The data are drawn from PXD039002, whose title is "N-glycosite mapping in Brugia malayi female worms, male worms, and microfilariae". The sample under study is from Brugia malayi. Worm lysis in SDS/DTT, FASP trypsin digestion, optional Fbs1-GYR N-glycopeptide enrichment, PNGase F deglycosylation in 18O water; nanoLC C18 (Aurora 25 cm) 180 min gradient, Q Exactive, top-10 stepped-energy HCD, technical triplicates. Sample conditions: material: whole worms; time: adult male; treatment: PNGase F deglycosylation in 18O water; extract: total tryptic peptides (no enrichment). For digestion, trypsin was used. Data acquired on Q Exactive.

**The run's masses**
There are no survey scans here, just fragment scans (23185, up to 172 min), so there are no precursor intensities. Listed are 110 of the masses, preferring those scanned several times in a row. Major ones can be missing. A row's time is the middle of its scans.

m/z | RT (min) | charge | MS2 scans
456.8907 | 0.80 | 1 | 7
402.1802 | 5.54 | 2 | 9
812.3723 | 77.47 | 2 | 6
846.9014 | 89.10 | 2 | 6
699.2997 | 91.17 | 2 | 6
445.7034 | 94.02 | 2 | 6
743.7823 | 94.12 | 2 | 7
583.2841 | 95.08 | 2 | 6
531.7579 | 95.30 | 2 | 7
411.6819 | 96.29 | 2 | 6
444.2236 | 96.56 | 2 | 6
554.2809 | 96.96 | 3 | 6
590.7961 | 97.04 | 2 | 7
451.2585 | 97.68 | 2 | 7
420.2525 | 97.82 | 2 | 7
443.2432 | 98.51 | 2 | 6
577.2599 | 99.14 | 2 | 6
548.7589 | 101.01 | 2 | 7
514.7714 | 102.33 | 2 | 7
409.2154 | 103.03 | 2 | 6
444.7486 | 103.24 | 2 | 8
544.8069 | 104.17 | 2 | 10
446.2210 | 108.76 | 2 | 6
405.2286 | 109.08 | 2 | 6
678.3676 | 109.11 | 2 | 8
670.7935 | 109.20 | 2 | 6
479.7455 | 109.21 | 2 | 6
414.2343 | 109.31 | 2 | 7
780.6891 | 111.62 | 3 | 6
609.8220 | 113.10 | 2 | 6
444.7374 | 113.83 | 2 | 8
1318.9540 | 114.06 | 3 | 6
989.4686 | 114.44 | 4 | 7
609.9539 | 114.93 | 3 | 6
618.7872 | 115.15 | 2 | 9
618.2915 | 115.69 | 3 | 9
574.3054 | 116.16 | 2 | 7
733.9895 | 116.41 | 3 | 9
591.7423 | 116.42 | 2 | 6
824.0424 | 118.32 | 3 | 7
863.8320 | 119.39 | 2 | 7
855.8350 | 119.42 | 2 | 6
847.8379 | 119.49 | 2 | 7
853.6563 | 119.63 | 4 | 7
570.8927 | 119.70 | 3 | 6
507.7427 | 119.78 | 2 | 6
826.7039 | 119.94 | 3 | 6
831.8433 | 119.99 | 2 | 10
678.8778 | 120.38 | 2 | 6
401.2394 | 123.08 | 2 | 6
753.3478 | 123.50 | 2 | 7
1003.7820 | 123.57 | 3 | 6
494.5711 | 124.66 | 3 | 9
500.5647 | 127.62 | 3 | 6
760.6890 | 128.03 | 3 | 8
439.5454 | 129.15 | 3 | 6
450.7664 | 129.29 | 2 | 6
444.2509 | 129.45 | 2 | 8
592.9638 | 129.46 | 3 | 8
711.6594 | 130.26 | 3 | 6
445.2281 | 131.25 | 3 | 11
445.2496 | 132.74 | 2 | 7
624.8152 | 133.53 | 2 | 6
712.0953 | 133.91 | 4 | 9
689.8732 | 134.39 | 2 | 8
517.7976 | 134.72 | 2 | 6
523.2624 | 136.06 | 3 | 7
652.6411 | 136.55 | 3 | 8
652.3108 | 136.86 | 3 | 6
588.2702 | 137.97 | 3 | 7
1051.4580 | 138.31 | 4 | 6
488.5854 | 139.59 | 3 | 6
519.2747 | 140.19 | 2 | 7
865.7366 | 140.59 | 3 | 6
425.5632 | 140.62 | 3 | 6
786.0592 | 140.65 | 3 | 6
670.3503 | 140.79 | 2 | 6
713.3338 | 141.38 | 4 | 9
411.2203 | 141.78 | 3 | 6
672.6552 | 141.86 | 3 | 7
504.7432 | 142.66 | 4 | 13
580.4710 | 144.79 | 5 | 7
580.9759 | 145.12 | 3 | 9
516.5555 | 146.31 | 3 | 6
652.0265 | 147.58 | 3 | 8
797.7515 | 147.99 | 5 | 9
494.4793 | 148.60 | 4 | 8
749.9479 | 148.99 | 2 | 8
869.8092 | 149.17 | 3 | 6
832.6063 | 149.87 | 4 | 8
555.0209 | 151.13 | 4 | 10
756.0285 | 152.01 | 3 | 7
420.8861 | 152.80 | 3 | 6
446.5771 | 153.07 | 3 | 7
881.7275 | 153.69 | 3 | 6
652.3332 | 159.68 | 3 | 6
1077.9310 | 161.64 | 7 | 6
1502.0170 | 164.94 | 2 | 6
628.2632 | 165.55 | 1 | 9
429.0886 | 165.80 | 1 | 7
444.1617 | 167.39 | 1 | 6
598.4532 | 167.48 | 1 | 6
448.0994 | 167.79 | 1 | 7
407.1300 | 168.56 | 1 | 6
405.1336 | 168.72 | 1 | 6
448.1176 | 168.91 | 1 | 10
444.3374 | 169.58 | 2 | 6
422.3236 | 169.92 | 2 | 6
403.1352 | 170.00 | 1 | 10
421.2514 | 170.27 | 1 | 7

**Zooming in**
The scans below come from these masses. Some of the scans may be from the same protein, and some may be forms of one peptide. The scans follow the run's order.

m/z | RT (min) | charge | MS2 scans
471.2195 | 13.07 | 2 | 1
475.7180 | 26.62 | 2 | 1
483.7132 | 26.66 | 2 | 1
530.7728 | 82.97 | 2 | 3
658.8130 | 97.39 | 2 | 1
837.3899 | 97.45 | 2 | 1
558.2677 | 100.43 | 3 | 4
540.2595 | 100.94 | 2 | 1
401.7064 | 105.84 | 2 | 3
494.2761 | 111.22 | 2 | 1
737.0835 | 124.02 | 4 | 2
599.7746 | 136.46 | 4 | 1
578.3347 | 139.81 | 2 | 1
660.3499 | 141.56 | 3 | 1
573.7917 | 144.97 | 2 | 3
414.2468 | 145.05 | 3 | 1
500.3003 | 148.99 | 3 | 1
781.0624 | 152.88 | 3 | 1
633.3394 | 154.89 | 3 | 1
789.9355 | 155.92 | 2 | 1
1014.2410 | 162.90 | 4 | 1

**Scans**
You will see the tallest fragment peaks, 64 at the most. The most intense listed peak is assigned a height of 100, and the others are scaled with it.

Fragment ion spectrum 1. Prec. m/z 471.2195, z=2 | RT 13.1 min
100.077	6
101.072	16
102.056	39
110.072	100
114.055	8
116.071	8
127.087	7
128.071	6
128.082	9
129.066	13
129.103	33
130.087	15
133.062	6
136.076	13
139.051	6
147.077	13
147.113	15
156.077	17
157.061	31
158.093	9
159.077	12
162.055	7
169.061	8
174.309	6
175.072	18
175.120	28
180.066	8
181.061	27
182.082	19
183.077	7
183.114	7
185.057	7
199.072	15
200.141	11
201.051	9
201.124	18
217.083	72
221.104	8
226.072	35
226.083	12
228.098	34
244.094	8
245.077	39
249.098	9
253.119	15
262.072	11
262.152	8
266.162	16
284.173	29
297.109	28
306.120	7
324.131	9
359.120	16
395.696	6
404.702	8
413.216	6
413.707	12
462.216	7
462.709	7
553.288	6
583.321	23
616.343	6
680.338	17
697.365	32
Putative peptide: DENLGEHK
How sure: 0.99
From: BMA-IFB-1, isoform c (Bma-ifb-1, A0A1P6BX56)
Assignments: [(102.056, "imm E"), (110.072, "imm H"), (129.103, "y(1)-18"), (130.087, "y(1)-17"), (147.113, "y(1)"), (217.083, "a(2)"), (245.077, "b(2)"), (266.162, "y(2)-18"), (284.173, "y(2)"), (306.120, "int(GEH-18)"), (324.131, "int(GEH)"), (359.120, "b(3)"), (404.702, "y(7)-18^2+"), (413.216, "y(3)"), (413.707, "y(7)^2+"), (462.216, "precursor-18^2+"), (462.709, "precursor-17^2+"), (583.321, "y(5)"), (680.338, "y(6)-17"), (697.365, "y(6)")]

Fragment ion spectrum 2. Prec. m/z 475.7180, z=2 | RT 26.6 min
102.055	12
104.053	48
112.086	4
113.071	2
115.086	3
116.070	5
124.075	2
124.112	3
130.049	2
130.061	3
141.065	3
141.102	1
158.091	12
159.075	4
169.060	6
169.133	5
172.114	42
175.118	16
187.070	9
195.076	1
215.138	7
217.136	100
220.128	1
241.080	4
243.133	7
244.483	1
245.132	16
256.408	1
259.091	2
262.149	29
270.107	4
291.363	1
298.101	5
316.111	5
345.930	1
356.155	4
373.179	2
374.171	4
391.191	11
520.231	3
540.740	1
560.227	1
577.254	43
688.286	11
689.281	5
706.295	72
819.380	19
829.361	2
Putative peptide: MLEGEESR
How sure: 0.99
From: BMA-IFB-1, isoform c (Bma-ifb-1, A0A1P6BX56)
Assignments: [(102.055, "imm E"), (104.053, "imm M"), (112.086, "imm R-17"), (158.091, "y(1)-17"), (159.075, "int(EG-28)"), (169.060, "int(EG-18)"), (175.118, "y(1)"), (187.070, "int(EG)"), (215.138, "int(LE-28)"), (217.136, "a(2)"), (241.080, "int(EE-18)"), (243.133, "int(LE)"), (245.132, "b(2)"), (259.091, "int(EE)"), (262.149, "y(2)"), (298.101, "int(EGE-18)"), (316.111, "int(EGE)"), (373.179, "y(3)-18"), (374.171, "b(3)"), (391.191, "y(3)"), (520.231, "y(4)"), (560.227, "y(5)-17"), (577.254, "y(5)"), (688.286, "y(6)-18"), (689.281, "b(6)"), (706.295, "y(6)"), (819.380, "y(7)")]

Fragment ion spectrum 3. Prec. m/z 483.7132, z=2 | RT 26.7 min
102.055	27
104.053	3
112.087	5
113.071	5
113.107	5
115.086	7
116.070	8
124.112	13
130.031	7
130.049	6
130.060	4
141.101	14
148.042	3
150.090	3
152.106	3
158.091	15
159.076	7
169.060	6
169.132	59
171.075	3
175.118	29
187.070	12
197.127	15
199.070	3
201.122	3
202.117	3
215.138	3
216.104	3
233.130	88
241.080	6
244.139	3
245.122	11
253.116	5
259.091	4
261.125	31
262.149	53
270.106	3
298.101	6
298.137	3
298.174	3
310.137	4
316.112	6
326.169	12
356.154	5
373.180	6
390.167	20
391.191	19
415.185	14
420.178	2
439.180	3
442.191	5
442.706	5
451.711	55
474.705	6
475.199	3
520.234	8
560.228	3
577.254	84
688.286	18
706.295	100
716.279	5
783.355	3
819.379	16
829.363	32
Compared with scan 2, the neutral mass is about 15.99 Da heavier. Shared peaks include scan 2's y(1), y(2), y(3), y(4), y(5), y(6) and y(7). Moved by the same mass: scan 2's b(2) to 261.125, b(3) to 390.167.
Putative peptide: M(ox)LEGEESR
How sure: 0.99
From: BMA-IFB-1, isoform c (Bma-ifb-1, A0A1P6BX56)
Assignments: [(102.055, "imm E"), (104.053, "imm M"), (112.087, "imm R-17"), (158.091, "y(1)-17"), (159.076, "int(EG-28)"), (169.060, "int(EG-18)"), (175.118, "y(1)"), (187.070, "int(EG)"), (197.127, "b(2)-64"), (233.130, "a(2)"), (241.080, "int(EE-18)"), (244.139, "y(2)-18"), (245.122, "y(2)-17"), (259.091, "int(EE)"), (261.125, "b(2)"), (262.149, "y(2)"), (298.101, "int(EGE-18)"), (316.112, "int(EGE)"), (326.169, "b(3)-64"), (373.180, "y(3)-18"), (390.167, "b(3)"), (391.191, "y(3)"), (451.711, "precursor-64^2+"), (474.705, "precursor-18^2+"), (475.199, "precursor-17^2+"), (520.234, "y(4)"), (560.228, "y(5)-17"), (577.254, "y(5)"), (688.286, "y(6)-18"), (706.295, "y(6)"), (819.379, "y(7)")]

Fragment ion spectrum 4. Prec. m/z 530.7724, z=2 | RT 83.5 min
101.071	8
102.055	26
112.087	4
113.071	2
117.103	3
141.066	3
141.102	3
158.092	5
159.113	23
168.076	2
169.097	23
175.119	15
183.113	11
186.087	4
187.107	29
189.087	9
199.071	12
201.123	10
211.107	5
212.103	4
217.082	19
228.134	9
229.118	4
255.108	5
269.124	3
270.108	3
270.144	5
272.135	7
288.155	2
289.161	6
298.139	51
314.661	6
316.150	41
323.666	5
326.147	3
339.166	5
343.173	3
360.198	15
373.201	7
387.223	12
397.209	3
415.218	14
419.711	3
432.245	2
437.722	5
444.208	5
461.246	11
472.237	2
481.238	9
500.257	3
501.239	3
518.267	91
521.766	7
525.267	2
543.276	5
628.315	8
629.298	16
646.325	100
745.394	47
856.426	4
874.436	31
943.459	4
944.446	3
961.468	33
Putative peptide: VSEVQGTANR
How sure: 0.99
From: BMA-IFB-1, isoform c (Bma-ifb-1, A0A1P6BX56)
Assignments: [(101.071, "imm Q"), (102.055, "imm E"), (112.087, "imm R-17"), (158.092, "y(1)-17"), (159.113, "a(2)"), (169.097, "b(2)-18"), (175.119, "y(1)"), (186.087, "int(QG)"), (187.107, "b(2)"), (189.087, "int(SE-28)"), (199.071, "int(SE-18)"), (201.123, "int(EV-28)"), (211.107, "int(EV-18)"), (217.082, "int(SE)"), (228.134, "int(VQ)"), (229.118, "int(EV)"), (272.135, "y(2)-17"), (288.155, "a(3)"), (289.161, "y(2)"), (298.139, "b(3)-18"), (314.661, "y(6)-18^2+"), (316.150, "b(3)"), (323.666, "y(6)^2+"), (343.173, "y(3)-17"), (360.198, "y(3)"), (373.201, "y(7)^2+"), (387.223, "a(4)"), (397.209, "b(4)-18"), (415.218, "b(4)"), (437.722, "y(8)^2+"), (444.208, "int(SEVQ)"), (461.246, "y(4)"), (472.237, "y(9)-18^2+"), (481.238, "y(9)^2+"), (500.257, "y(5)-18"), (501.239, "y(5)-17"), (518.267, "y(5)"), (521.766, "precursor-18^2+"), (525.267, "b(5)-18"), (543.276, "b(5)"), (628.315, "y(6)-18"), (629.298, "y(6)-17"), (646.325, "y(6)"), (745.394, "y(7)"), (856.426, "y(8)-18"), (874.436, "y(8)"), (943.459, "y(9)-18"), (944.446, "y(9)-17"), (961.468, "y(9)")]

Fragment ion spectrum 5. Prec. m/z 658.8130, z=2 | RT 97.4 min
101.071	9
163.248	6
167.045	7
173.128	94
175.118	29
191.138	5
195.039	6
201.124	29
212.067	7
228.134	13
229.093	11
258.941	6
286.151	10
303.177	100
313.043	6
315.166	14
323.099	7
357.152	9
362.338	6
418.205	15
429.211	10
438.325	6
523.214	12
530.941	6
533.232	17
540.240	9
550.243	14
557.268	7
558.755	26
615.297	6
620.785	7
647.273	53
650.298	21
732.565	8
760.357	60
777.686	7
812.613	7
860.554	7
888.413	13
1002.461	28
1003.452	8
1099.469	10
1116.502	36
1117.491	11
Putative peptide: SLNNQLNDDQR
How sure: 0.99
From: BMA-IFB-1, isoform c (Bma-ifb-1, A0A1P6BX56)
Assignments: [(101.071, "imm Q"), (173.128, "a(2)"), (175.118, "y(1)"), (201.124, "b(2)"), (228.134, "int(LN)"), (229.093, "int(NN)"), (286.151, "y(2)-17"), (303.177, "y(2)"), (315.166, "b(3)"), (357.152, "int(NNQ)"), (418.205, "y(3)"), (429.211, "b(4)"), (533.232, "y(4)"), (540.240, "b(5)-17"), (550.243, "y(9)-17^2+"), (557.268, "b(5)"), (558.755, "y(9)^2+"), (615.297, "y(10)^2+"), (647.273, "y(5)"), (650.298, "precursor-17^2+"), (760.357, "y(6)"), (888.413, "y(7)"), (1002.461, "y(8)"), (1099.469, "y(9)-17"), (1116.502, "y(9)")]

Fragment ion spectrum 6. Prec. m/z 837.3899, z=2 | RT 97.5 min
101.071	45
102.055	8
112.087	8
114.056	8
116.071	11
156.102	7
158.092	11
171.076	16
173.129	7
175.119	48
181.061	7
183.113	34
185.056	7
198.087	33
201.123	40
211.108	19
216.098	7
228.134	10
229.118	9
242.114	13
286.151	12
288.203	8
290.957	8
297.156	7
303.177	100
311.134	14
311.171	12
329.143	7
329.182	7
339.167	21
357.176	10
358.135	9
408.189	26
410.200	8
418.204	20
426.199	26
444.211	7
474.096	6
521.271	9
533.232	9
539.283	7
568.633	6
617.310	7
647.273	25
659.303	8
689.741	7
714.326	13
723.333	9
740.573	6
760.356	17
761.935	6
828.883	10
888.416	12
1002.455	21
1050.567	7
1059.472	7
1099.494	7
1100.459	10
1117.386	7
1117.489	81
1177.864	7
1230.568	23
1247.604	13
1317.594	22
Relative to scan 5, this peptide measures about 357.15 Da heavier. The peaks in common include scan 5's y(1), y(2), y(3), y(4), y(5), y(6), y(7) and y(8).
Putative peptide: EVQSLN(deam)NQLNDDQR
How sure: 0.95
From: BMA-IFB-1, isoform c (Bma-ifb-1, A0A1P6BX56)
Assignments: [(101.071, "imm Q"), (102.055, "a(1)"), (112.087, "imm R-17"), (158.092, "y(1)-17"), (175.119, "y(1)"), (198.087, "int(QS-18)"), (201.123, "a(2)"), (211.108, "b(2)-18"), (216.098, "int(QS)"), (228.134, "int(VQ)"), (229.118, "b(2)"), (286.151, "y(2)-17"), (303.177, "y(2)"), (329.182, "a(3)"), (339.167, "b(3)-18"), (357.176, "b(3)"), (358.135, "int(N(deam)NQ)"), (418.204, "y(3)"), (426.199, "b(4)-18"), (444.211, "b(4)"), (533.232, "y(4)"), (539.283, "b(5)-18"), (647.273, "y(5)"), (659.303, "y(11)^2+"), (714.326, "y(12)-18^2+"), (723.333, "y(12)^2+"), (760.356, "y(6)"), (828.883, "precursor-17^2+"), (888.416, "y(7)"), (1002.455, "y(8)"), (1100.459, "y(9)-17"), (1117.489, "y(9)"), (1230.568, "y(10)"), (1317.594, "y(11)")]

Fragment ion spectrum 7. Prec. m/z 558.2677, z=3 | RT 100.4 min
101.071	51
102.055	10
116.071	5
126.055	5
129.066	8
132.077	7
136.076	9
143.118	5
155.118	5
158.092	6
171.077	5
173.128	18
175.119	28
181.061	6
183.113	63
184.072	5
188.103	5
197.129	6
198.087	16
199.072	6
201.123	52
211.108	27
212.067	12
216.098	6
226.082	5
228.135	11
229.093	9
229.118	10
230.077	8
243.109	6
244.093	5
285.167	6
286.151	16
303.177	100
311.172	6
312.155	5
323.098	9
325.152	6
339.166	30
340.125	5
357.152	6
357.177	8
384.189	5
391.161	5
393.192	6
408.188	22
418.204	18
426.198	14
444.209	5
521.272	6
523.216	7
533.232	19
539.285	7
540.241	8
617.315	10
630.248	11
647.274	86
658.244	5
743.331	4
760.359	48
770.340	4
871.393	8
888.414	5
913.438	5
Compared with scan 6, the neutral mass is about 0.98 Da lighter. The peaks in common include scan 6's b(4), y(1), y(2), y(3), y(4), y(5), y(6) and y(7).
Putative peptide: EVQSLNNQLNDDQR
How sure: 0.99
From: BMA-IFB-1, isoform c (Bma-ifb-1, A0A1P6BX56)
Assignments: [(101.071, "imm Q"), (102.055, "a(1)"), (158.092, "y(1)-17"), (175.119, "y(1)"), (188.103, "int(QS-28)"), (198.087, "int(QS-18)"), (201.123, "a(2)"), (211.108, "b(2)-18"), (216.098, "int(QS)"), (228.135, "int(VQ)"), (229.093, "int(NN)"), (229.118, "b(2)"), (230.077, "int(ND)"), (243.109, "int(NQ)"), (244.093, "int(DQ)"), (285.167, "y(2)-18"), (286.151, "y(2)-17"), (303.177, "y(2)"), (339.166, "b(3)-18"), (357.152, "int(NNQ)"), (357.177, "b(3)"), (418.204, "y(3)"), (426.198, "b(4)-18"), (444.209, "b(4)"), (533.232, "y(4)"), (539.285, "b(5)-18"), (630.248, "y(5)-17"), (647.274, "y(5)"), (743.331, "y(6)-17"), (760.359, "y(6)"), (871.393, "y(7)-17"), (888.414, "y(7)"), (913.438, "b(8)")]

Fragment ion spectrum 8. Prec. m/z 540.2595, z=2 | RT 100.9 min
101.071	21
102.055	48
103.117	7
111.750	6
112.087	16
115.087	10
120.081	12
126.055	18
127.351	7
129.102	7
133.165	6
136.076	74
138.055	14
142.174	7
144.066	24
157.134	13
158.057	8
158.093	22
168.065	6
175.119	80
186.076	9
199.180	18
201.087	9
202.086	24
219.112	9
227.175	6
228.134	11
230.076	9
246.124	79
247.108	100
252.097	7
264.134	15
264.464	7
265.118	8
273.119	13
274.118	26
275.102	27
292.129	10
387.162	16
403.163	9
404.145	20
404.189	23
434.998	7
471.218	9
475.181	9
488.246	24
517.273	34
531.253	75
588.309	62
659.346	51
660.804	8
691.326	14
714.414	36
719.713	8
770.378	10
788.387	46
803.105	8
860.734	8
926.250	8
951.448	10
Putative peptide: QYEAALNDR
How sure: 0.99
From: BMA-IFB-1, isoform c (Bma-ifb-1, A0A1P6BX56)
Assignments: [(101.071, "a(1)"), (102.055, "imm E"), (112.087, "imm R-17"), (136.076, "imm Y"), (158.093, "y(1)-17"), (175.119, "y(1)"), (201.087, "int(EA)"), (228.134, "int(LN)"), (230.076, "int(ND)"), (264.134, "a(2)"), (273.119, "y(2)-17"), (274.118, "b(2)-18"), (275.102, "b(2)-17"), (292.129, "b(2)"), (387.162, "y(3)-17"), (403.163, "b(3)-18"), (404.145, "b(3)-17"), (404.189, "y(3)"), (475.181, "b(4)-17"), (517.273, "y(4)"), (531.253, "precursor-18^2+"), (588.309, "y(5)"), (659.346, "y(6)"), (770.378, "y(7)-18"), (788.387, "y(7)"), (951.448, "y(8)")]

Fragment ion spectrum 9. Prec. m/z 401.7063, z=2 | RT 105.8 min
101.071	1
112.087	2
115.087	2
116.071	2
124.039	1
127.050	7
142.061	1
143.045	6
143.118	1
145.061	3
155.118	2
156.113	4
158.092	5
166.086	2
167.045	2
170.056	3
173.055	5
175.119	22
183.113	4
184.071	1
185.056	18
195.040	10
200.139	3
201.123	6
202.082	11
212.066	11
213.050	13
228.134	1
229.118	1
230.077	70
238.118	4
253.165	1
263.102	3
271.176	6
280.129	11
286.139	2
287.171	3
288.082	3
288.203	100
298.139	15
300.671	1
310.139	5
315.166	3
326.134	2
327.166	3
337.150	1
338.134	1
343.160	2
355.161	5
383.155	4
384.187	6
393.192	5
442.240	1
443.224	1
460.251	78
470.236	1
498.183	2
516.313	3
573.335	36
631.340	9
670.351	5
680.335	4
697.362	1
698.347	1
Putative peptide: DNIGDLR
How sure: 0.95
From: BMA-IFB-1, isoform c (Bma-ifb-1, A0A1P6BX56)
Assignments: [(112.087, "imm R-17"), (145.061, "int(GD-28)"), (158.092, "y(1)-17"), (173.055, "int(GD)"), (175.119, "y(1)"), (200.139, "int(NI-28)"), (201.123, "int(DL-28)"), (202.082, "a(2)"), (212.066, "b(2)-18"), (213.050, "b(2)-17"), (228.134, "int(NI)"), (229.118, "int(DL)"), (230.077, "b(2)"), (271.176, "y(2)-17"), (286.139, "int(IGD)"), (287.171, "y(5)^2+"), (288.203, "y(2)"), (315.166, "a(3)"), (326.134, "b(3)-17"), (343.160, "b(3)"), (383.155, "b(4)-17"), (393.192, "precursor-17^2+"), (442.240, "y(4)-18"), (443.224, "y(4)-17"), (460.251, "y(4)"), (498.183, "b(5)-17"), (573.335, "y(5)"), (670.351, "y(6)-17")]

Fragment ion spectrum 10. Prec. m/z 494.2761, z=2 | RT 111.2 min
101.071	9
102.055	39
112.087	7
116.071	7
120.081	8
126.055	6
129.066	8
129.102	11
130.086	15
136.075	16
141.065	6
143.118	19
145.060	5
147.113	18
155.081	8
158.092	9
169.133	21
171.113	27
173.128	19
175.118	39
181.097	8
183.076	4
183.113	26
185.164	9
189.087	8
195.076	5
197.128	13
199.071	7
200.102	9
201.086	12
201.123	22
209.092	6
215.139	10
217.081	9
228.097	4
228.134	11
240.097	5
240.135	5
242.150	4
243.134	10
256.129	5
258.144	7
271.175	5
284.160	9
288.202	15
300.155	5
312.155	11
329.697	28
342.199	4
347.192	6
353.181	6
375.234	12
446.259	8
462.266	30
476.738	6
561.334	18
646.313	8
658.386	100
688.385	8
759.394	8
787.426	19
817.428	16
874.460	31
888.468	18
Putative peptide: ISEPVSSIR
How sure: 0.99
From: peroxidase (bma-mlt-7, A0A0H5SIB9)
Assignments: [(102.055, "imm E"), (112.087, "imm R-17"), (158.092, "y(1)-17"), (169.133, "int(PV-28)"), (173.128, "a(2)"), (175.118, "y(1)"), (183.113, "b(2)-18"), (189.087, "int(SE-28)"), (197.128, "int(PV)"), (199.071, "int(SE-18)"), (201.123, "b(2)"), (217.081, "int(SE)"), (271.175, "y(2)-17"), (284.160, "int(PVS)"), (288.202, "y(2)"), (312.155, "b(3)-18"), (329.697, "y(6)^2+"), (375.234, "y(3)"), (462.266, "y(4)"), (561.334, "y(5)"), (658.386, "y(6)"), (787.426, "y(7)"), (874.460, "y(8)")]

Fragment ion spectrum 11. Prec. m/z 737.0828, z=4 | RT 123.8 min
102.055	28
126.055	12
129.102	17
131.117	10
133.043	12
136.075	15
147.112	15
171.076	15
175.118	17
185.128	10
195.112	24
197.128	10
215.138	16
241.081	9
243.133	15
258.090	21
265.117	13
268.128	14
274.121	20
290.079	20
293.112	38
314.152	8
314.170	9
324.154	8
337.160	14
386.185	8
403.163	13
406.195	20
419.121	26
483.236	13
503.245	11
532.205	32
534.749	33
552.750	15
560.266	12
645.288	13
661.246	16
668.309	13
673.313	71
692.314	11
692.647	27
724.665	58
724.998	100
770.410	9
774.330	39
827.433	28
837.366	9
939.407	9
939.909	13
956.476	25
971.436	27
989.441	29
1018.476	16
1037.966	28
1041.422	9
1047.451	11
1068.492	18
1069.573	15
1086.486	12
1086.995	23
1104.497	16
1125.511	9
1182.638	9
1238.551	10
Putative peptide: unidentified

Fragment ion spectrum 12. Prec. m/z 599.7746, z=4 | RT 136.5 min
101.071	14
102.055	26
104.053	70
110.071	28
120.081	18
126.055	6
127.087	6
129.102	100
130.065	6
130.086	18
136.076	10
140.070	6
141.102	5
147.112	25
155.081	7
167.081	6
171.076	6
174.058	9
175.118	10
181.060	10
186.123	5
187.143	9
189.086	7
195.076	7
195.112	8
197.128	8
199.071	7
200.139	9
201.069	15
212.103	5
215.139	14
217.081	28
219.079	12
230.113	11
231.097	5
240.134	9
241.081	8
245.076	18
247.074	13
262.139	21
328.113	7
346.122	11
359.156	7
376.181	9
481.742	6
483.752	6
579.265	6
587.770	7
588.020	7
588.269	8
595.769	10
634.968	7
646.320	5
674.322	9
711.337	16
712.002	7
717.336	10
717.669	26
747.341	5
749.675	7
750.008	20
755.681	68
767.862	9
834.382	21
Putative peptide: MDETQEKNEESLKSEEINDK
How sure: 0.99
From: Hypoxia up-regulated protein 1 (Bm5992, A0A0H5SB56)
Assignments: [(101.071, "imm Q"), (102.055, "imm E"), (104.053, "imm M"), (129.102, "y(1)-18"), (130.086, "y(1)-17"), (147.112, "y(1)"), (219.079, "a(2)"), (247.074, "b(2)"), (262.139, "y(2)"), (328.113, "int(DET-18)"), (346.122, "int(DET)"), (359.156, "y(3)-17"), (376.181, "y(3)"), (481.742, "y(8)^2+"), (646.320, "y(11)^2+"), (674.322, "y(17)^3+"), (717.336, "y(18)^3+"), (755.681, "y(19)^3+"), (767.862, "y(13)^2+"), (834.382, "y(7)")]

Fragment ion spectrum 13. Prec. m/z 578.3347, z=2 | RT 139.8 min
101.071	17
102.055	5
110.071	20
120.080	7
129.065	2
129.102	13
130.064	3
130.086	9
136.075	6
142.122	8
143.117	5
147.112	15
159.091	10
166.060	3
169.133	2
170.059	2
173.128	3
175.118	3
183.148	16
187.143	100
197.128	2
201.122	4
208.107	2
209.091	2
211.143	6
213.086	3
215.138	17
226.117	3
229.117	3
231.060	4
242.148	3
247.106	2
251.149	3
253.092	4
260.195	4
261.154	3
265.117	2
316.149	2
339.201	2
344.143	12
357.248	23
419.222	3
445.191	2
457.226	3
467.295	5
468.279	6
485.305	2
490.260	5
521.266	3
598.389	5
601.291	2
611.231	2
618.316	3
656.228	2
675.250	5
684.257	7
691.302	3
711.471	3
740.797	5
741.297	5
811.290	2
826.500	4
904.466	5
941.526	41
Putative peptide: TIDDLLQPIK
How sure: 0.99
From: Hypoxia up-regulated protein 1 (Bm5992, A0A0H5SB56)
Assignments: [(101.071, "imm Q"), (129.102, "y(1)-18"), (130.086, "y(1)-17"), (147.112, "y(1)"), (183.148, "int(PI-28)"), (187.143, "a(2)"), (197.128, "b(2)-18"), (201.122, "int(ID-28)"), (211.143, "int(PI)"), (215.138, "b(2)"), (226.117, "int(QP)"), (229.117, "int(ID)"), (231.060, "int(DD)"), (242.148, "int(LQ)"), (260.195, "y(2)"), (339.201, "int(LQP)"), (344.143, "int(IDD)"), (357.248, "y(3)"), (445.191, "b(4)"), (457.226, "int(IDDL)"), (467.295, "y(4)-18"), (468.279, "y(4)-17"), (485.305, "y(4)"), (598.389, "y(5)"), (711.471, "y(6)"), (826.500, "y(7)"), (941.526, "y(8)")]

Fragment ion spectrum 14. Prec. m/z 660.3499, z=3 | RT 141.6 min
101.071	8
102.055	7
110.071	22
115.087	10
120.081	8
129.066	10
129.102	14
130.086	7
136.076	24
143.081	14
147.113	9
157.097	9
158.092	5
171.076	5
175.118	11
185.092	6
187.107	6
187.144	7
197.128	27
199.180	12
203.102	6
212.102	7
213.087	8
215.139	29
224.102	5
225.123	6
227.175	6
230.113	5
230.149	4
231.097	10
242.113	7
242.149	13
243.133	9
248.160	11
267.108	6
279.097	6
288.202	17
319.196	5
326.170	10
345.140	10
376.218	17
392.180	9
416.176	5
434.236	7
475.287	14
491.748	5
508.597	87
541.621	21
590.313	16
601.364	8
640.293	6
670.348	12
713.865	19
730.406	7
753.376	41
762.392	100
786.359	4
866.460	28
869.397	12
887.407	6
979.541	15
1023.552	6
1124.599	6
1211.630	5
Putative peptide: EITENAQTLLIYDVGATK
How sure: 0.99
From: Hypoxia up-regulated protein 1 (Bm5992, A0A0H5SB56)
Assignments: [(101.071, "imm Q"), (102.055, "a(1)"), (129.102, "y(1)-18"), (130.086, "y(1)-17"), (136.076, "imm Y"), (147.113, "y(1)"), (212.102, "int(GAT-18)"), (215.139, "a(2)"), (225.123, "b(2)-18"), (230.113, "int(GAT)"), (230.149, "y(2)-18"), (243.133, "b(2)"), (248.160, "y(2)"), (319.196, "y(3)"), (326.170, "b(3)-18"), (345.140, "int(TEN)"), (376.218, "y(4)"), (392.180, "int(IYD)"), (416.176, "int(TENA)"), (475.287, "y(5)"), (590.313, "y(6)"), (640.293, "b(6)-18"), (753.376, "y(7)"), (786.359, "b(7)"), (866.460, "y(8)"), (869.397, "b(8)-18"), (887.407, "b(8)"), (979.541, "y(9)")]

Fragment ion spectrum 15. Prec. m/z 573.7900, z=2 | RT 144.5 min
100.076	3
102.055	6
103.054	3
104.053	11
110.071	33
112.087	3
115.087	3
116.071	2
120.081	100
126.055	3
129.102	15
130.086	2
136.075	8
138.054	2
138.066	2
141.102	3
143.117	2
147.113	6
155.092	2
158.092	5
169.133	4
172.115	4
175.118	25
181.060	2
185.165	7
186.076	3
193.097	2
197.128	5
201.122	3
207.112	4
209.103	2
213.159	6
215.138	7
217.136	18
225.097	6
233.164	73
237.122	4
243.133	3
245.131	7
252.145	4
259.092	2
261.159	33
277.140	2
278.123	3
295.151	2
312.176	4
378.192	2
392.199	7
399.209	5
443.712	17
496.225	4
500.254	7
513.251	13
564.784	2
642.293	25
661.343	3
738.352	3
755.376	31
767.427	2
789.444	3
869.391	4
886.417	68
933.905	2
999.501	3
Putative peptide: FIMLENSHR
How sure: 0.99
From: BMA-IFB-1, isoform c (Bma-ifb-1, A0A1P6BX56)
Assignments: [(102.055, "imm E"), (104.053, "imm M"), (110.071, "imm H"), (112.087, "imm R-17"), (120.081, "imm F"), (158.092, "y(1)-17"), (175.118, "y(1)"), (215.138, "int(LE-28)"), (217.136, "int(IM-28)"), (225.097, "int(SH)"), (233.164, "a(2)"), (243.133, "int(LE)"), (245.131, "int(IM)"), (261.159, "b(2)"), (295.151, "y(2)-17"), (312.176, "y(2)"), (378.192, "y(6)^2+"), (392.199, "b(3)"), (399.209, "y(3)"), (443.712, "y(7)^2+"), (496.225, "y(4)-17"), (500.254, "y(8)^2+"), (513.251, "y(4)"), (564.784, "precursor-18^2+"), (642.293, "y(5)"), (738.352, "y(6)-17"), (755.376, "y(6)"), (869.391, "y(7)-17"), (886.417, "y(7)"), (999.501, "y(8)")]

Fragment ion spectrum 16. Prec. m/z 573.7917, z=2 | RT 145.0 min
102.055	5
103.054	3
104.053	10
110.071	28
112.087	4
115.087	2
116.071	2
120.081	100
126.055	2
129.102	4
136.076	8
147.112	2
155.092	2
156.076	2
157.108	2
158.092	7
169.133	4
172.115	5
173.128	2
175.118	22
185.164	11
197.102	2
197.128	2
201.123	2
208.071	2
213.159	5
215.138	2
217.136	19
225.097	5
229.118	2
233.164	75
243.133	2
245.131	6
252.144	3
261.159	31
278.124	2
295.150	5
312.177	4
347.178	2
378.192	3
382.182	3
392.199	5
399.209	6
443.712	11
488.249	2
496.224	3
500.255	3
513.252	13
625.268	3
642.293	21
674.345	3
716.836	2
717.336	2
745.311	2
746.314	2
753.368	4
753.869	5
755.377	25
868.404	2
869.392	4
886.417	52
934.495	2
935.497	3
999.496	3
The same precursor as scan 15. Recurring here: scan 15's y(4), y(5), y(6), y(6)^2+, y(7), y(7)^2+, y(8) and y(8)^2+.
Putative peptide: FIMLENSHR
How sure: 0.99
From: BMA-IFB-1, isoform c (Bma-ifb-1, A0A1P6BX56)
Assignments: [(102.055, "imm E"), (104.053, "imm M"), (110.071, "imm H"), (112.087, "imm R-17"), (120.081, "imm F"), (157.108, "y(1)-18"), (158.092, "y(1)-17"), (175.118, "y(1)"), (197.102, "int(SH-28)"), (215.138, "int(LE-28)"), (217.136, "int(IM-28)"), (225.097, "int(SH)"), (233.164, "a(2)"), (243.133, "int(LE)"), (245.131, "int(IM)"), (261.159, "b(2)"), (295.150, "y(2)-17"), (312.177, "y(2)"), (378.192, "y(6)^2+"), (382.182, "y(3)-17"), (392.199, "b(3)"), (399.209, "y(3)"), (443.712, "y(7)^2+"), (496.224, "y(4)-17"), (500.255, "y(8)^2+"), (513.252, "y(4)"), (625.268, "y(5)-17"), (642.293, "y(5)"), (755.377, "y(6)"), (868.404, "y(7)-18"), (869.392, "y(7)-17"), (886.417, "y(7)"), (999.496, "y(8)")]

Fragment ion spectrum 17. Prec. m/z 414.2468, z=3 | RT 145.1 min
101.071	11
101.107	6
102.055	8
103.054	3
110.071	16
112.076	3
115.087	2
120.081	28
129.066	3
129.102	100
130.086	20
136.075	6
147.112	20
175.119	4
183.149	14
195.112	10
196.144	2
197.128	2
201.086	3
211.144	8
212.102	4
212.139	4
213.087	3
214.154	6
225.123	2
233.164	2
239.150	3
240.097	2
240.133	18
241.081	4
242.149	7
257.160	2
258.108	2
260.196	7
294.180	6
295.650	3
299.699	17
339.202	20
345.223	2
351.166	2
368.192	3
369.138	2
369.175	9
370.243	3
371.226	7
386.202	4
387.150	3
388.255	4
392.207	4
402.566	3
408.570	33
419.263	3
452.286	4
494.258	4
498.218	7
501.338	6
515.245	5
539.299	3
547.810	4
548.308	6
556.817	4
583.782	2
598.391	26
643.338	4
Putative peptide: KQEEKPLQIK
How sure: 0.99
From: Hypoxia up-regulated protein 1 (Bm5992, A0A0H5SB56)
Assignments: [(101.071, "imm Q"), (101.107, "a(1)"), (102.055, "imm E"), (120.081, "b(2)-18^2+"), (129.102, "y(1)-18"), (130.086, "y(1)-17"), (147.112, "y(1)"), (183.149, "int(PL-28)"), (211.144, "int(PL)"), (214.154, "int(LQ-28)"), (239.150, "b(2)-18"), (240.097, "int(QE-18)"), (240.133, "b(2)-17"), (242.149, "int(LQ)"), (257.160, "b(2)"), (258.108, "int(QE)"), (260.196, "y(2)"), (299.699, "y(5)^2+"), (339.202, "int(PLQ)"), (368.192, "b(3)-18"), (369.138, "int(QEE-18)"), (369.175, "b(3)-17"), (370.243, "y(3)-18"), (371.226, "y(3)-17"), (386.202, "b(3)"), (387.150, "int(QEE)"), (388.255, "y(3)"), (408.570, "precursor-17^3+"), (419.263, "y(7)-18^2+"), (452.286, "int(PLQI)"), (498.218, "b(4)-17"), (501.338, "y(4)"), (515.245, "b(4)"), (539.299, "b(9)-17^2+"), (547.810, "b(9)^2+"), (548.308, "y(9)-17^2+"), (556.817, "y(9)^2+"), (598.391, "y(5)"), (643.338, "b(5)")]

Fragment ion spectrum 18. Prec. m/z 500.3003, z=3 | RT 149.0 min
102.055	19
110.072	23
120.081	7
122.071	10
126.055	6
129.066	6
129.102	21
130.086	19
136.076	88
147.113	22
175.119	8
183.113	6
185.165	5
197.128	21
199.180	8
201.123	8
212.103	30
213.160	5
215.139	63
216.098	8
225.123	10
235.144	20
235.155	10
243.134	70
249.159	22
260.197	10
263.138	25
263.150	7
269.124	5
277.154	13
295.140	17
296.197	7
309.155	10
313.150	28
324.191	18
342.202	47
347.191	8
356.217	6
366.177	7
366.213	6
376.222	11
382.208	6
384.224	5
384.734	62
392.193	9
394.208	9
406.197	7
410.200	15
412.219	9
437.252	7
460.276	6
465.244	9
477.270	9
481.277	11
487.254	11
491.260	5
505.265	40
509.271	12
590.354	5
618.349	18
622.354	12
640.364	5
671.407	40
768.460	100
Putative peptide: EIVYIIPPNTVLK
How sure: 0.99
From: BMA-IFB-1, isoform c (Bma-ifb-1, A0A1P6BX56)
Assignments: [(102.055, "a(1)"), (129.102, "y(1)-18"), (130.086, "y(1)-17"), (136.076, "imm Y"), (147.113, "y(1)"), (183.113, "int(TV-18)"), (185.165, "int(IV-28)"), (201.123, "int(TV)"), (212.103, "int(PN)"), (213.160, "int(IV)"), (215.139, "a(2)"), (216.098, "int(NT)"), (225.123, "b(2)-18"), (235.144, "int(VY-28)"), (243.134, "b(2)"), (249.159, "int(YI-28)"), (260.197, "y(2)"), (263.138, "int(VY)"), (277.154, "int(YI)"), (295.140, "int(PNT-18)"), (309.155, "int(PPN)"), (313.150, "int(PNT)"), (324.191, "b(3)-18"), (342.202, "b(3)"), (376.222, "y(7)-17^2+"), (384.734, "y(7)^2+"), (410.200, "int(PPNT)"), (412.219, "int(PNTV)"), (477.270, "a(4)"), (487.254, "b(4)-18"), (505.265, "b(4)"), (509.271, "int(PPNTV)"), (590.354, "a(5)"), (618.349, "b(5)"), (622.354, "int(PPNTVL)"), (671.407, "y(6)"), (768.460, "y(7)")]

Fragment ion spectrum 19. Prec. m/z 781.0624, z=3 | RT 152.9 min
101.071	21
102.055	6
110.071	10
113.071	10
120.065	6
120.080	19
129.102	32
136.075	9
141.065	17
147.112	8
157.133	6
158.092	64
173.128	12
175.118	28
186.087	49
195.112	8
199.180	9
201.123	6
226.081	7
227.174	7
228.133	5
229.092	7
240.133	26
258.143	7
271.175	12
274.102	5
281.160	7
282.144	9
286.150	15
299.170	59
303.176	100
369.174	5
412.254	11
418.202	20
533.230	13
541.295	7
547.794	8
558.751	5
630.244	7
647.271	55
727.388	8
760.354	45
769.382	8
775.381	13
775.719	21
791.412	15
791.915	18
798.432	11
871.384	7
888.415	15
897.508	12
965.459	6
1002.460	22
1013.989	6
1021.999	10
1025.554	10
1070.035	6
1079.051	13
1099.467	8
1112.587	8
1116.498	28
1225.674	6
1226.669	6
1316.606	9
Compared with scan 7, the neutral mass is about 668.38 Da heavier. Recurring here: scan 7's y(1), y(2), y(3), y(4), y(5), y(6) and y(7). Moved by the same mass: scan 7's b(2) to 897.508 (b(8) here), b(3) to 1025.554 (b(9) here), b(4) to 1112.587 (b(10) here).
Putative peptide: NALLEKEVQSLNNQLNDDQR
How sure: 0.99
From: BMA-IFB-1, isoform c (Bma-ifb-1, A0A1P6BX56)
Assignments: [(101.071, "imm Q"), (102.055, "imm E"), (158.092, "a(2)"), (173.128, "int(SL-28)"), (175.118, "y(1)"), (186.087, "b(2)"), (199.180, "int(LL-28)"), (201.123, "int(SL)"), (227.174, "int(LL)"), (228.133, "int(VQ)"), (229.092, "int(NN)"), (240.133, "int(EK-18)"), (258.143, "int(EK)"), (271.175, "a(3)"), (281.160, "b(3)-18"), (282.144, "b(3)-17"), (286.150, "y(2)-17"), (299.170, "b(3)"), (303.176, "y(2)"), (412.254, "b(4)"), (418.202, "y(3)"), (533.230, "y(4)"), (541.295, "b(5)"), (547.794, "b(10)-18^2+"), (558.751, "y(9)^2+"), (630.244, "y(5)-17"), (647.271, "y(5)"), (727.388, "b(13)^2+"), (760.354, "y(6)"), (775.381, "precursor-17^3+"), (775.719, "precursor-17^3+ M+1"), (791.412, "b(14)^2+"), (791.915, "b(14)^2+ M+1"), (798.432, "b(7)"), (871.384, "y(7)-17"), (888.415, "y(7)"), (897.508, "b(8)"), (965.459, "y(16)^2+"), (1002.460, "y(8)"), (1021.999, "y(17)^2+"), (1025.554, "b(9)"), (1070.035, "y(18)-17^2+"), (1099.467, "y(9)-17"), (1112.587, "b(10)"), (1116.498, "y(9)"), (1225.674, "b(11)"), (1226.669, "b(11) M+1"), (1316.606, "y(11)")]

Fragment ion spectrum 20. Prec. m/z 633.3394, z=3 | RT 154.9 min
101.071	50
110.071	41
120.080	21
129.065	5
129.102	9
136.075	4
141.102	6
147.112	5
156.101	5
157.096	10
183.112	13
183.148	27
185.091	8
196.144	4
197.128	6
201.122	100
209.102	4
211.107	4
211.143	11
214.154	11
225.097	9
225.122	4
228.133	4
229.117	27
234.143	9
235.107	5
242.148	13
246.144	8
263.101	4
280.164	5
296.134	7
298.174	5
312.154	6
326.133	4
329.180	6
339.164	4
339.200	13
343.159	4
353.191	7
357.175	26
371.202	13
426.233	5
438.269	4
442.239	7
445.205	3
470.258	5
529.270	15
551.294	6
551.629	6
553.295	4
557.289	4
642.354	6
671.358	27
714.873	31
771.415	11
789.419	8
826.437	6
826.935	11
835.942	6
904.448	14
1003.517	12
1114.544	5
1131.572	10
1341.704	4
Putative peptide: DLQISPIQVDFISAHSK
How sure: 0.99
From: Hypoxia up-regulated protein 1 (Bm5992, A0A0H5SB56)
Assignments: [(101.071, "imm Q"), (110.071, "imm H"), (120.080, "imm F"), (129.102, "y(1)-18"), (147.112, "y(1)"), (157.096, "int(SP-28)"), (183.148, "int(PI-28)"), (185.091, "int(SP)"), (201.122, "a(2)"), (209.102, "int(AH)"), (211.107, "b(2)-18"), (211.143, "int(PI)"), (214.154, "int(LQ-28)"), (225.097, "int(HS)"), (228.133, "int(QV)"), (229.117, "b(2)"), (234.143, "y(2)"), (235.107, "int(DF-28)"), (242.148, "int(LQ)"), (263.101, "int(DF)"), (280.164, "int(ISP-18)"), (296.134, "int(SAH)"), (298.174, "int(ISP)"), (329.180, "a(3)"), (339.164, "b(3)-18"), (339.200, "int(PIQ)"), (343.159, "int(QVD)"), (353.191, "y(3)-18"), (357.175, "b(3)"), (371.202, "y(3)"), (426.233, "int(QISP)"), (438.269, "int(PIQV)"), (442.239, "y(4)"), (470.258, "b(4)"), (529.270, "y(5)"), (553.295, "int(PIQVD)"), (557.289, "b(5)"), (642.354, "y(6)"), (671.358, "y(12)^2+"), (714.873, "y(13)^2+"), (771.415, "y(14)^2+"), (789.419, "y(7)"), (826.437, "y(15)-18^2+"), (826.935, "y(15)-17^2+"), (904.448, "y(8)"), (1003.517, "y(9)"), (1114.544, "y(10)-17"), (1131.572, "y(10)"), (1341.704, "y(12)")]

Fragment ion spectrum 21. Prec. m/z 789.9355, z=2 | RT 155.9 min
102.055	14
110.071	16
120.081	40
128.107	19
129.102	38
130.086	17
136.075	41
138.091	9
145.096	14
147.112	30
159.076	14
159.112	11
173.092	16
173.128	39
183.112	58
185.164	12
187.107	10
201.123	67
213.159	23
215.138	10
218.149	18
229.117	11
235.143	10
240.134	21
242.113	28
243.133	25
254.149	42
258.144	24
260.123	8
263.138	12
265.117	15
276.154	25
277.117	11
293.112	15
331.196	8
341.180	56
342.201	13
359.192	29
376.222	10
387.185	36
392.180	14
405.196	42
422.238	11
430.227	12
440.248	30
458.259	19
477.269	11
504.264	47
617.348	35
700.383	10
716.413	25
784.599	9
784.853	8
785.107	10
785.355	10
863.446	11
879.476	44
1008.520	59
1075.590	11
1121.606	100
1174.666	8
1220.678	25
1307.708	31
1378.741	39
Putative peptide: VTASVLEYVLVEEK
How sure: 0.99
From: Hypoxia up-regulated protein 1 (Bm5992, A0A0H5SB56)
Assignments: [(102.055, "imm E"), (129.102, "y(1)-18"), (130.086, "y(1)-17"), (136.075, "imm Y"), (145.096, "int(TA-28)"), (147.112, "y(1)"), (159.076, "int(AS)"), (159.112, "int(SV-28)"), (173.092, "int(TA)"), (173.128, "a(2)"), (183.112, "b(2)-18"), (185.164, "int(VL-28)"), (187.107, "int(SV)"), (201.123, "b(2)"), (213.159, "int(VL)"), (215.138, "int(LE-28)"), (229.117, "int(VE)"), (235.143, "int(YV-28)"), (242.113, "int(TAS-18)"), (243.133, "int(LE)"), (254.149, "b(3)-18"), (258.144, "y(2)-18"), (260.123, "int(TAS)"), (263.138, "int(YV)"), (265.117, "int(EY-28)"), (276.154, "y(2)"), (293.112, "int(EY)"), (331.196, "a(4)"), (341.180, "b(4)-18"), (342.201, "int(VLE)"), (359.192, "b(4)"), (376.222, "int(YVL)"), (387.185, "y(3)-18"), (392.180, "int(EYV)"), (405.196, "y(3)"), (440.248, "y(7)^2+"), (458.259, "b(5)"), (504.264, "y(4)"), (617.348, "y(5)"), (700.383, "b(7)"), (716.413, "y(6)"), (863.446, "b(8)"), (879.476, "y(7)"), (1008.520, "y(8)"), (1075.590, "b(10)"), (1121.606, "y(9)"), (1174.666, "b(11)"), (1220.678, "y(10)"), (1307.708, "y(11)"), (1378.741, "y(12)")]

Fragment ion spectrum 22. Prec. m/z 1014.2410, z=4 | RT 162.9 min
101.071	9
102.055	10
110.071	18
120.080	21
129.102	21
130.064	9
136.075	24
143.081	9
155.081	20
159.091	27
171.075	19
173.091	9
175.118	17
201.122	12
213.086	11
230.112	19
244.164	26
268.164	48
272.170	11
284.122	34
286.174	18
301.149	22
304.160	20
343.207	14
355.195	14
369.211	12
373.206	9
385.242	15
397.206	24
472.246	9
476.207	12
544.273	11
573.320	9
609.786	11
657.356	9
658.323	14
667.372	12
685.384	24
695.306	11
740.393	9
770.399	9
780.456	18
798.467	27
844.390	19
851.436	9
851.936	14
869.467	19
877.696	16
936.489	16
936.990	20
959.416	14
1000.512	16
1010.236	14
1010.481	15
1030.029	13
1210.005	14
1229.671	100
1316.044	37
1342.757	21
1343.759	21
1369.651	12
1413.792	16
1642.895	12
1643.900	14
Putative peptide: DQGGIHSPPESLVYDGENTWGIGANVVTTLINKDGDER
How sure: 0.60
From: BMA-IFB-1, isoform c (Bma-ifb-1, A0A1P6BX56), if the peptide is right
Assignments: [(101.071, "imm Q"), (102.055, "imm E"), (110.071, "imm H"), (136.075, "imm Y"), (159.091, "imm W"), (175.118, "y(1)"), (304.160, "y(2)"), (476.207, "y(4)"), (609.786, "b(12)^2+"), (695.306, "b(7)"), (851.436, "y(16)^2+"), (851.936, "y(16)^2+ M+1"), (936.489, "y(18)^2+"), (936.990, "y(18)^2+ M+1")]

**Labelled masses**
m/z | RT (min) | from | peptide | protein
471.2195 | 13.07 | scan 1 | DENLGEHK | Bma-ifb-1
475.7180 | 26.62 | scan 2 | MLEGEESR | Bma-ifb-1
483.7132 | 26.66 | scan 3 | M(ox)LEGEESR | Bma-ifb-1
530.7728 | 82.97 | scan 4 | VSEVQGTANR | Bma-ifb-1
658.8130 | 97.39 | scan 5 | SLNNQLNDDQR | Bma-ifb-1
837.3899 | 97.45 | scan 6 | EVQSLN(deam)NQLNDDQR | Bma-ifb-1
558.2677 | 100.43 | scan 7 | EVQSLNNQLNDDQR | Bma-ifb-1
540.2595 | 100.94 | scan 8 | QYEAALNDR | Bma-ifb-1
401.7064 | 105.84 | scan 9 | DNIGDLR | Bma-ifb-1
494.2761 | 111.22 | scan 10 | ISEPVSSIR | bma-mlt-7
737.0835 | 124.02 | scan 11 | unlabelled | -
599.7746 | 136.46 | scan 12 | MDETQEKNEESLKSEEINDK | Hypoxia up-regulated protein 1 (A0A0H5SB56)
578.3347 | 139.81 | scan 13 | TIDDLLQPIK | Hypoxia up-regulated protein 1 (A0A0H5SB56)
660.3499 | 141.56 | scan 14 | EITENAQTLLIYDVGATK | Hypoxia up-regulated protein 1 (A0A0H5SB56)
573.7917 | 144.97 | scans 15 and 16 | FIMLENSHR | Bma-ifb-1
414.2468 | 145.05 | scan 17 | KQEEKPLQIK | Hypoxia up-regulated protein 1 (A0A0H5SB56)
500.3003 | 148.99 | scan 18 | EIVYIIPPNTVLK | Bma-ifb-1
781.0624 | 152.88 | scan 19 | NALLEKEVQSLNNQLNDDQR | Bma-ifb-1
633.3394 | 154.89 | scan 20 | DLQISPIQVDFISAHSK | Hypoxia up-regulated protein 1 (A0A0H5SB56)
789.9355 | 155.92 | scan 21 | VTASVLEYVLVEEK | Hypoxia up-regulated protein 1 (A0A0H5SB56)
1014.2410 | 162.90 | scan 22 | DQGGIHSPPESLVYDGENTWGIGANVVTTLINKDGDER (uncertain) | Bma-ifb-1, if the peptide is right

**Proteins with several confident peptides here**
- Scans 1, 2, 3, 4, 5, 6, 7, 8, 9, 15, 16, 18 and 19: 10 peptides of BMA-IFB-1, isoform c (Bma-ifb-1, A0A1P6BX56). These scans cover residues 289-298, 315-321, 331-359, 397-404, 461-469, 472-479 and 489-501 of its 561 residues. Scan 22 may belong here too.
- Scans 12, 13, 14, 17, 20 and 21: 6 peptides of Hypoxia up-regulated protein 1 (Bm5992, A0A0H5SB56). These scans cover residues 277-308, 495-511, 646-665, 705-714 and 819-828 of its 1005 residues.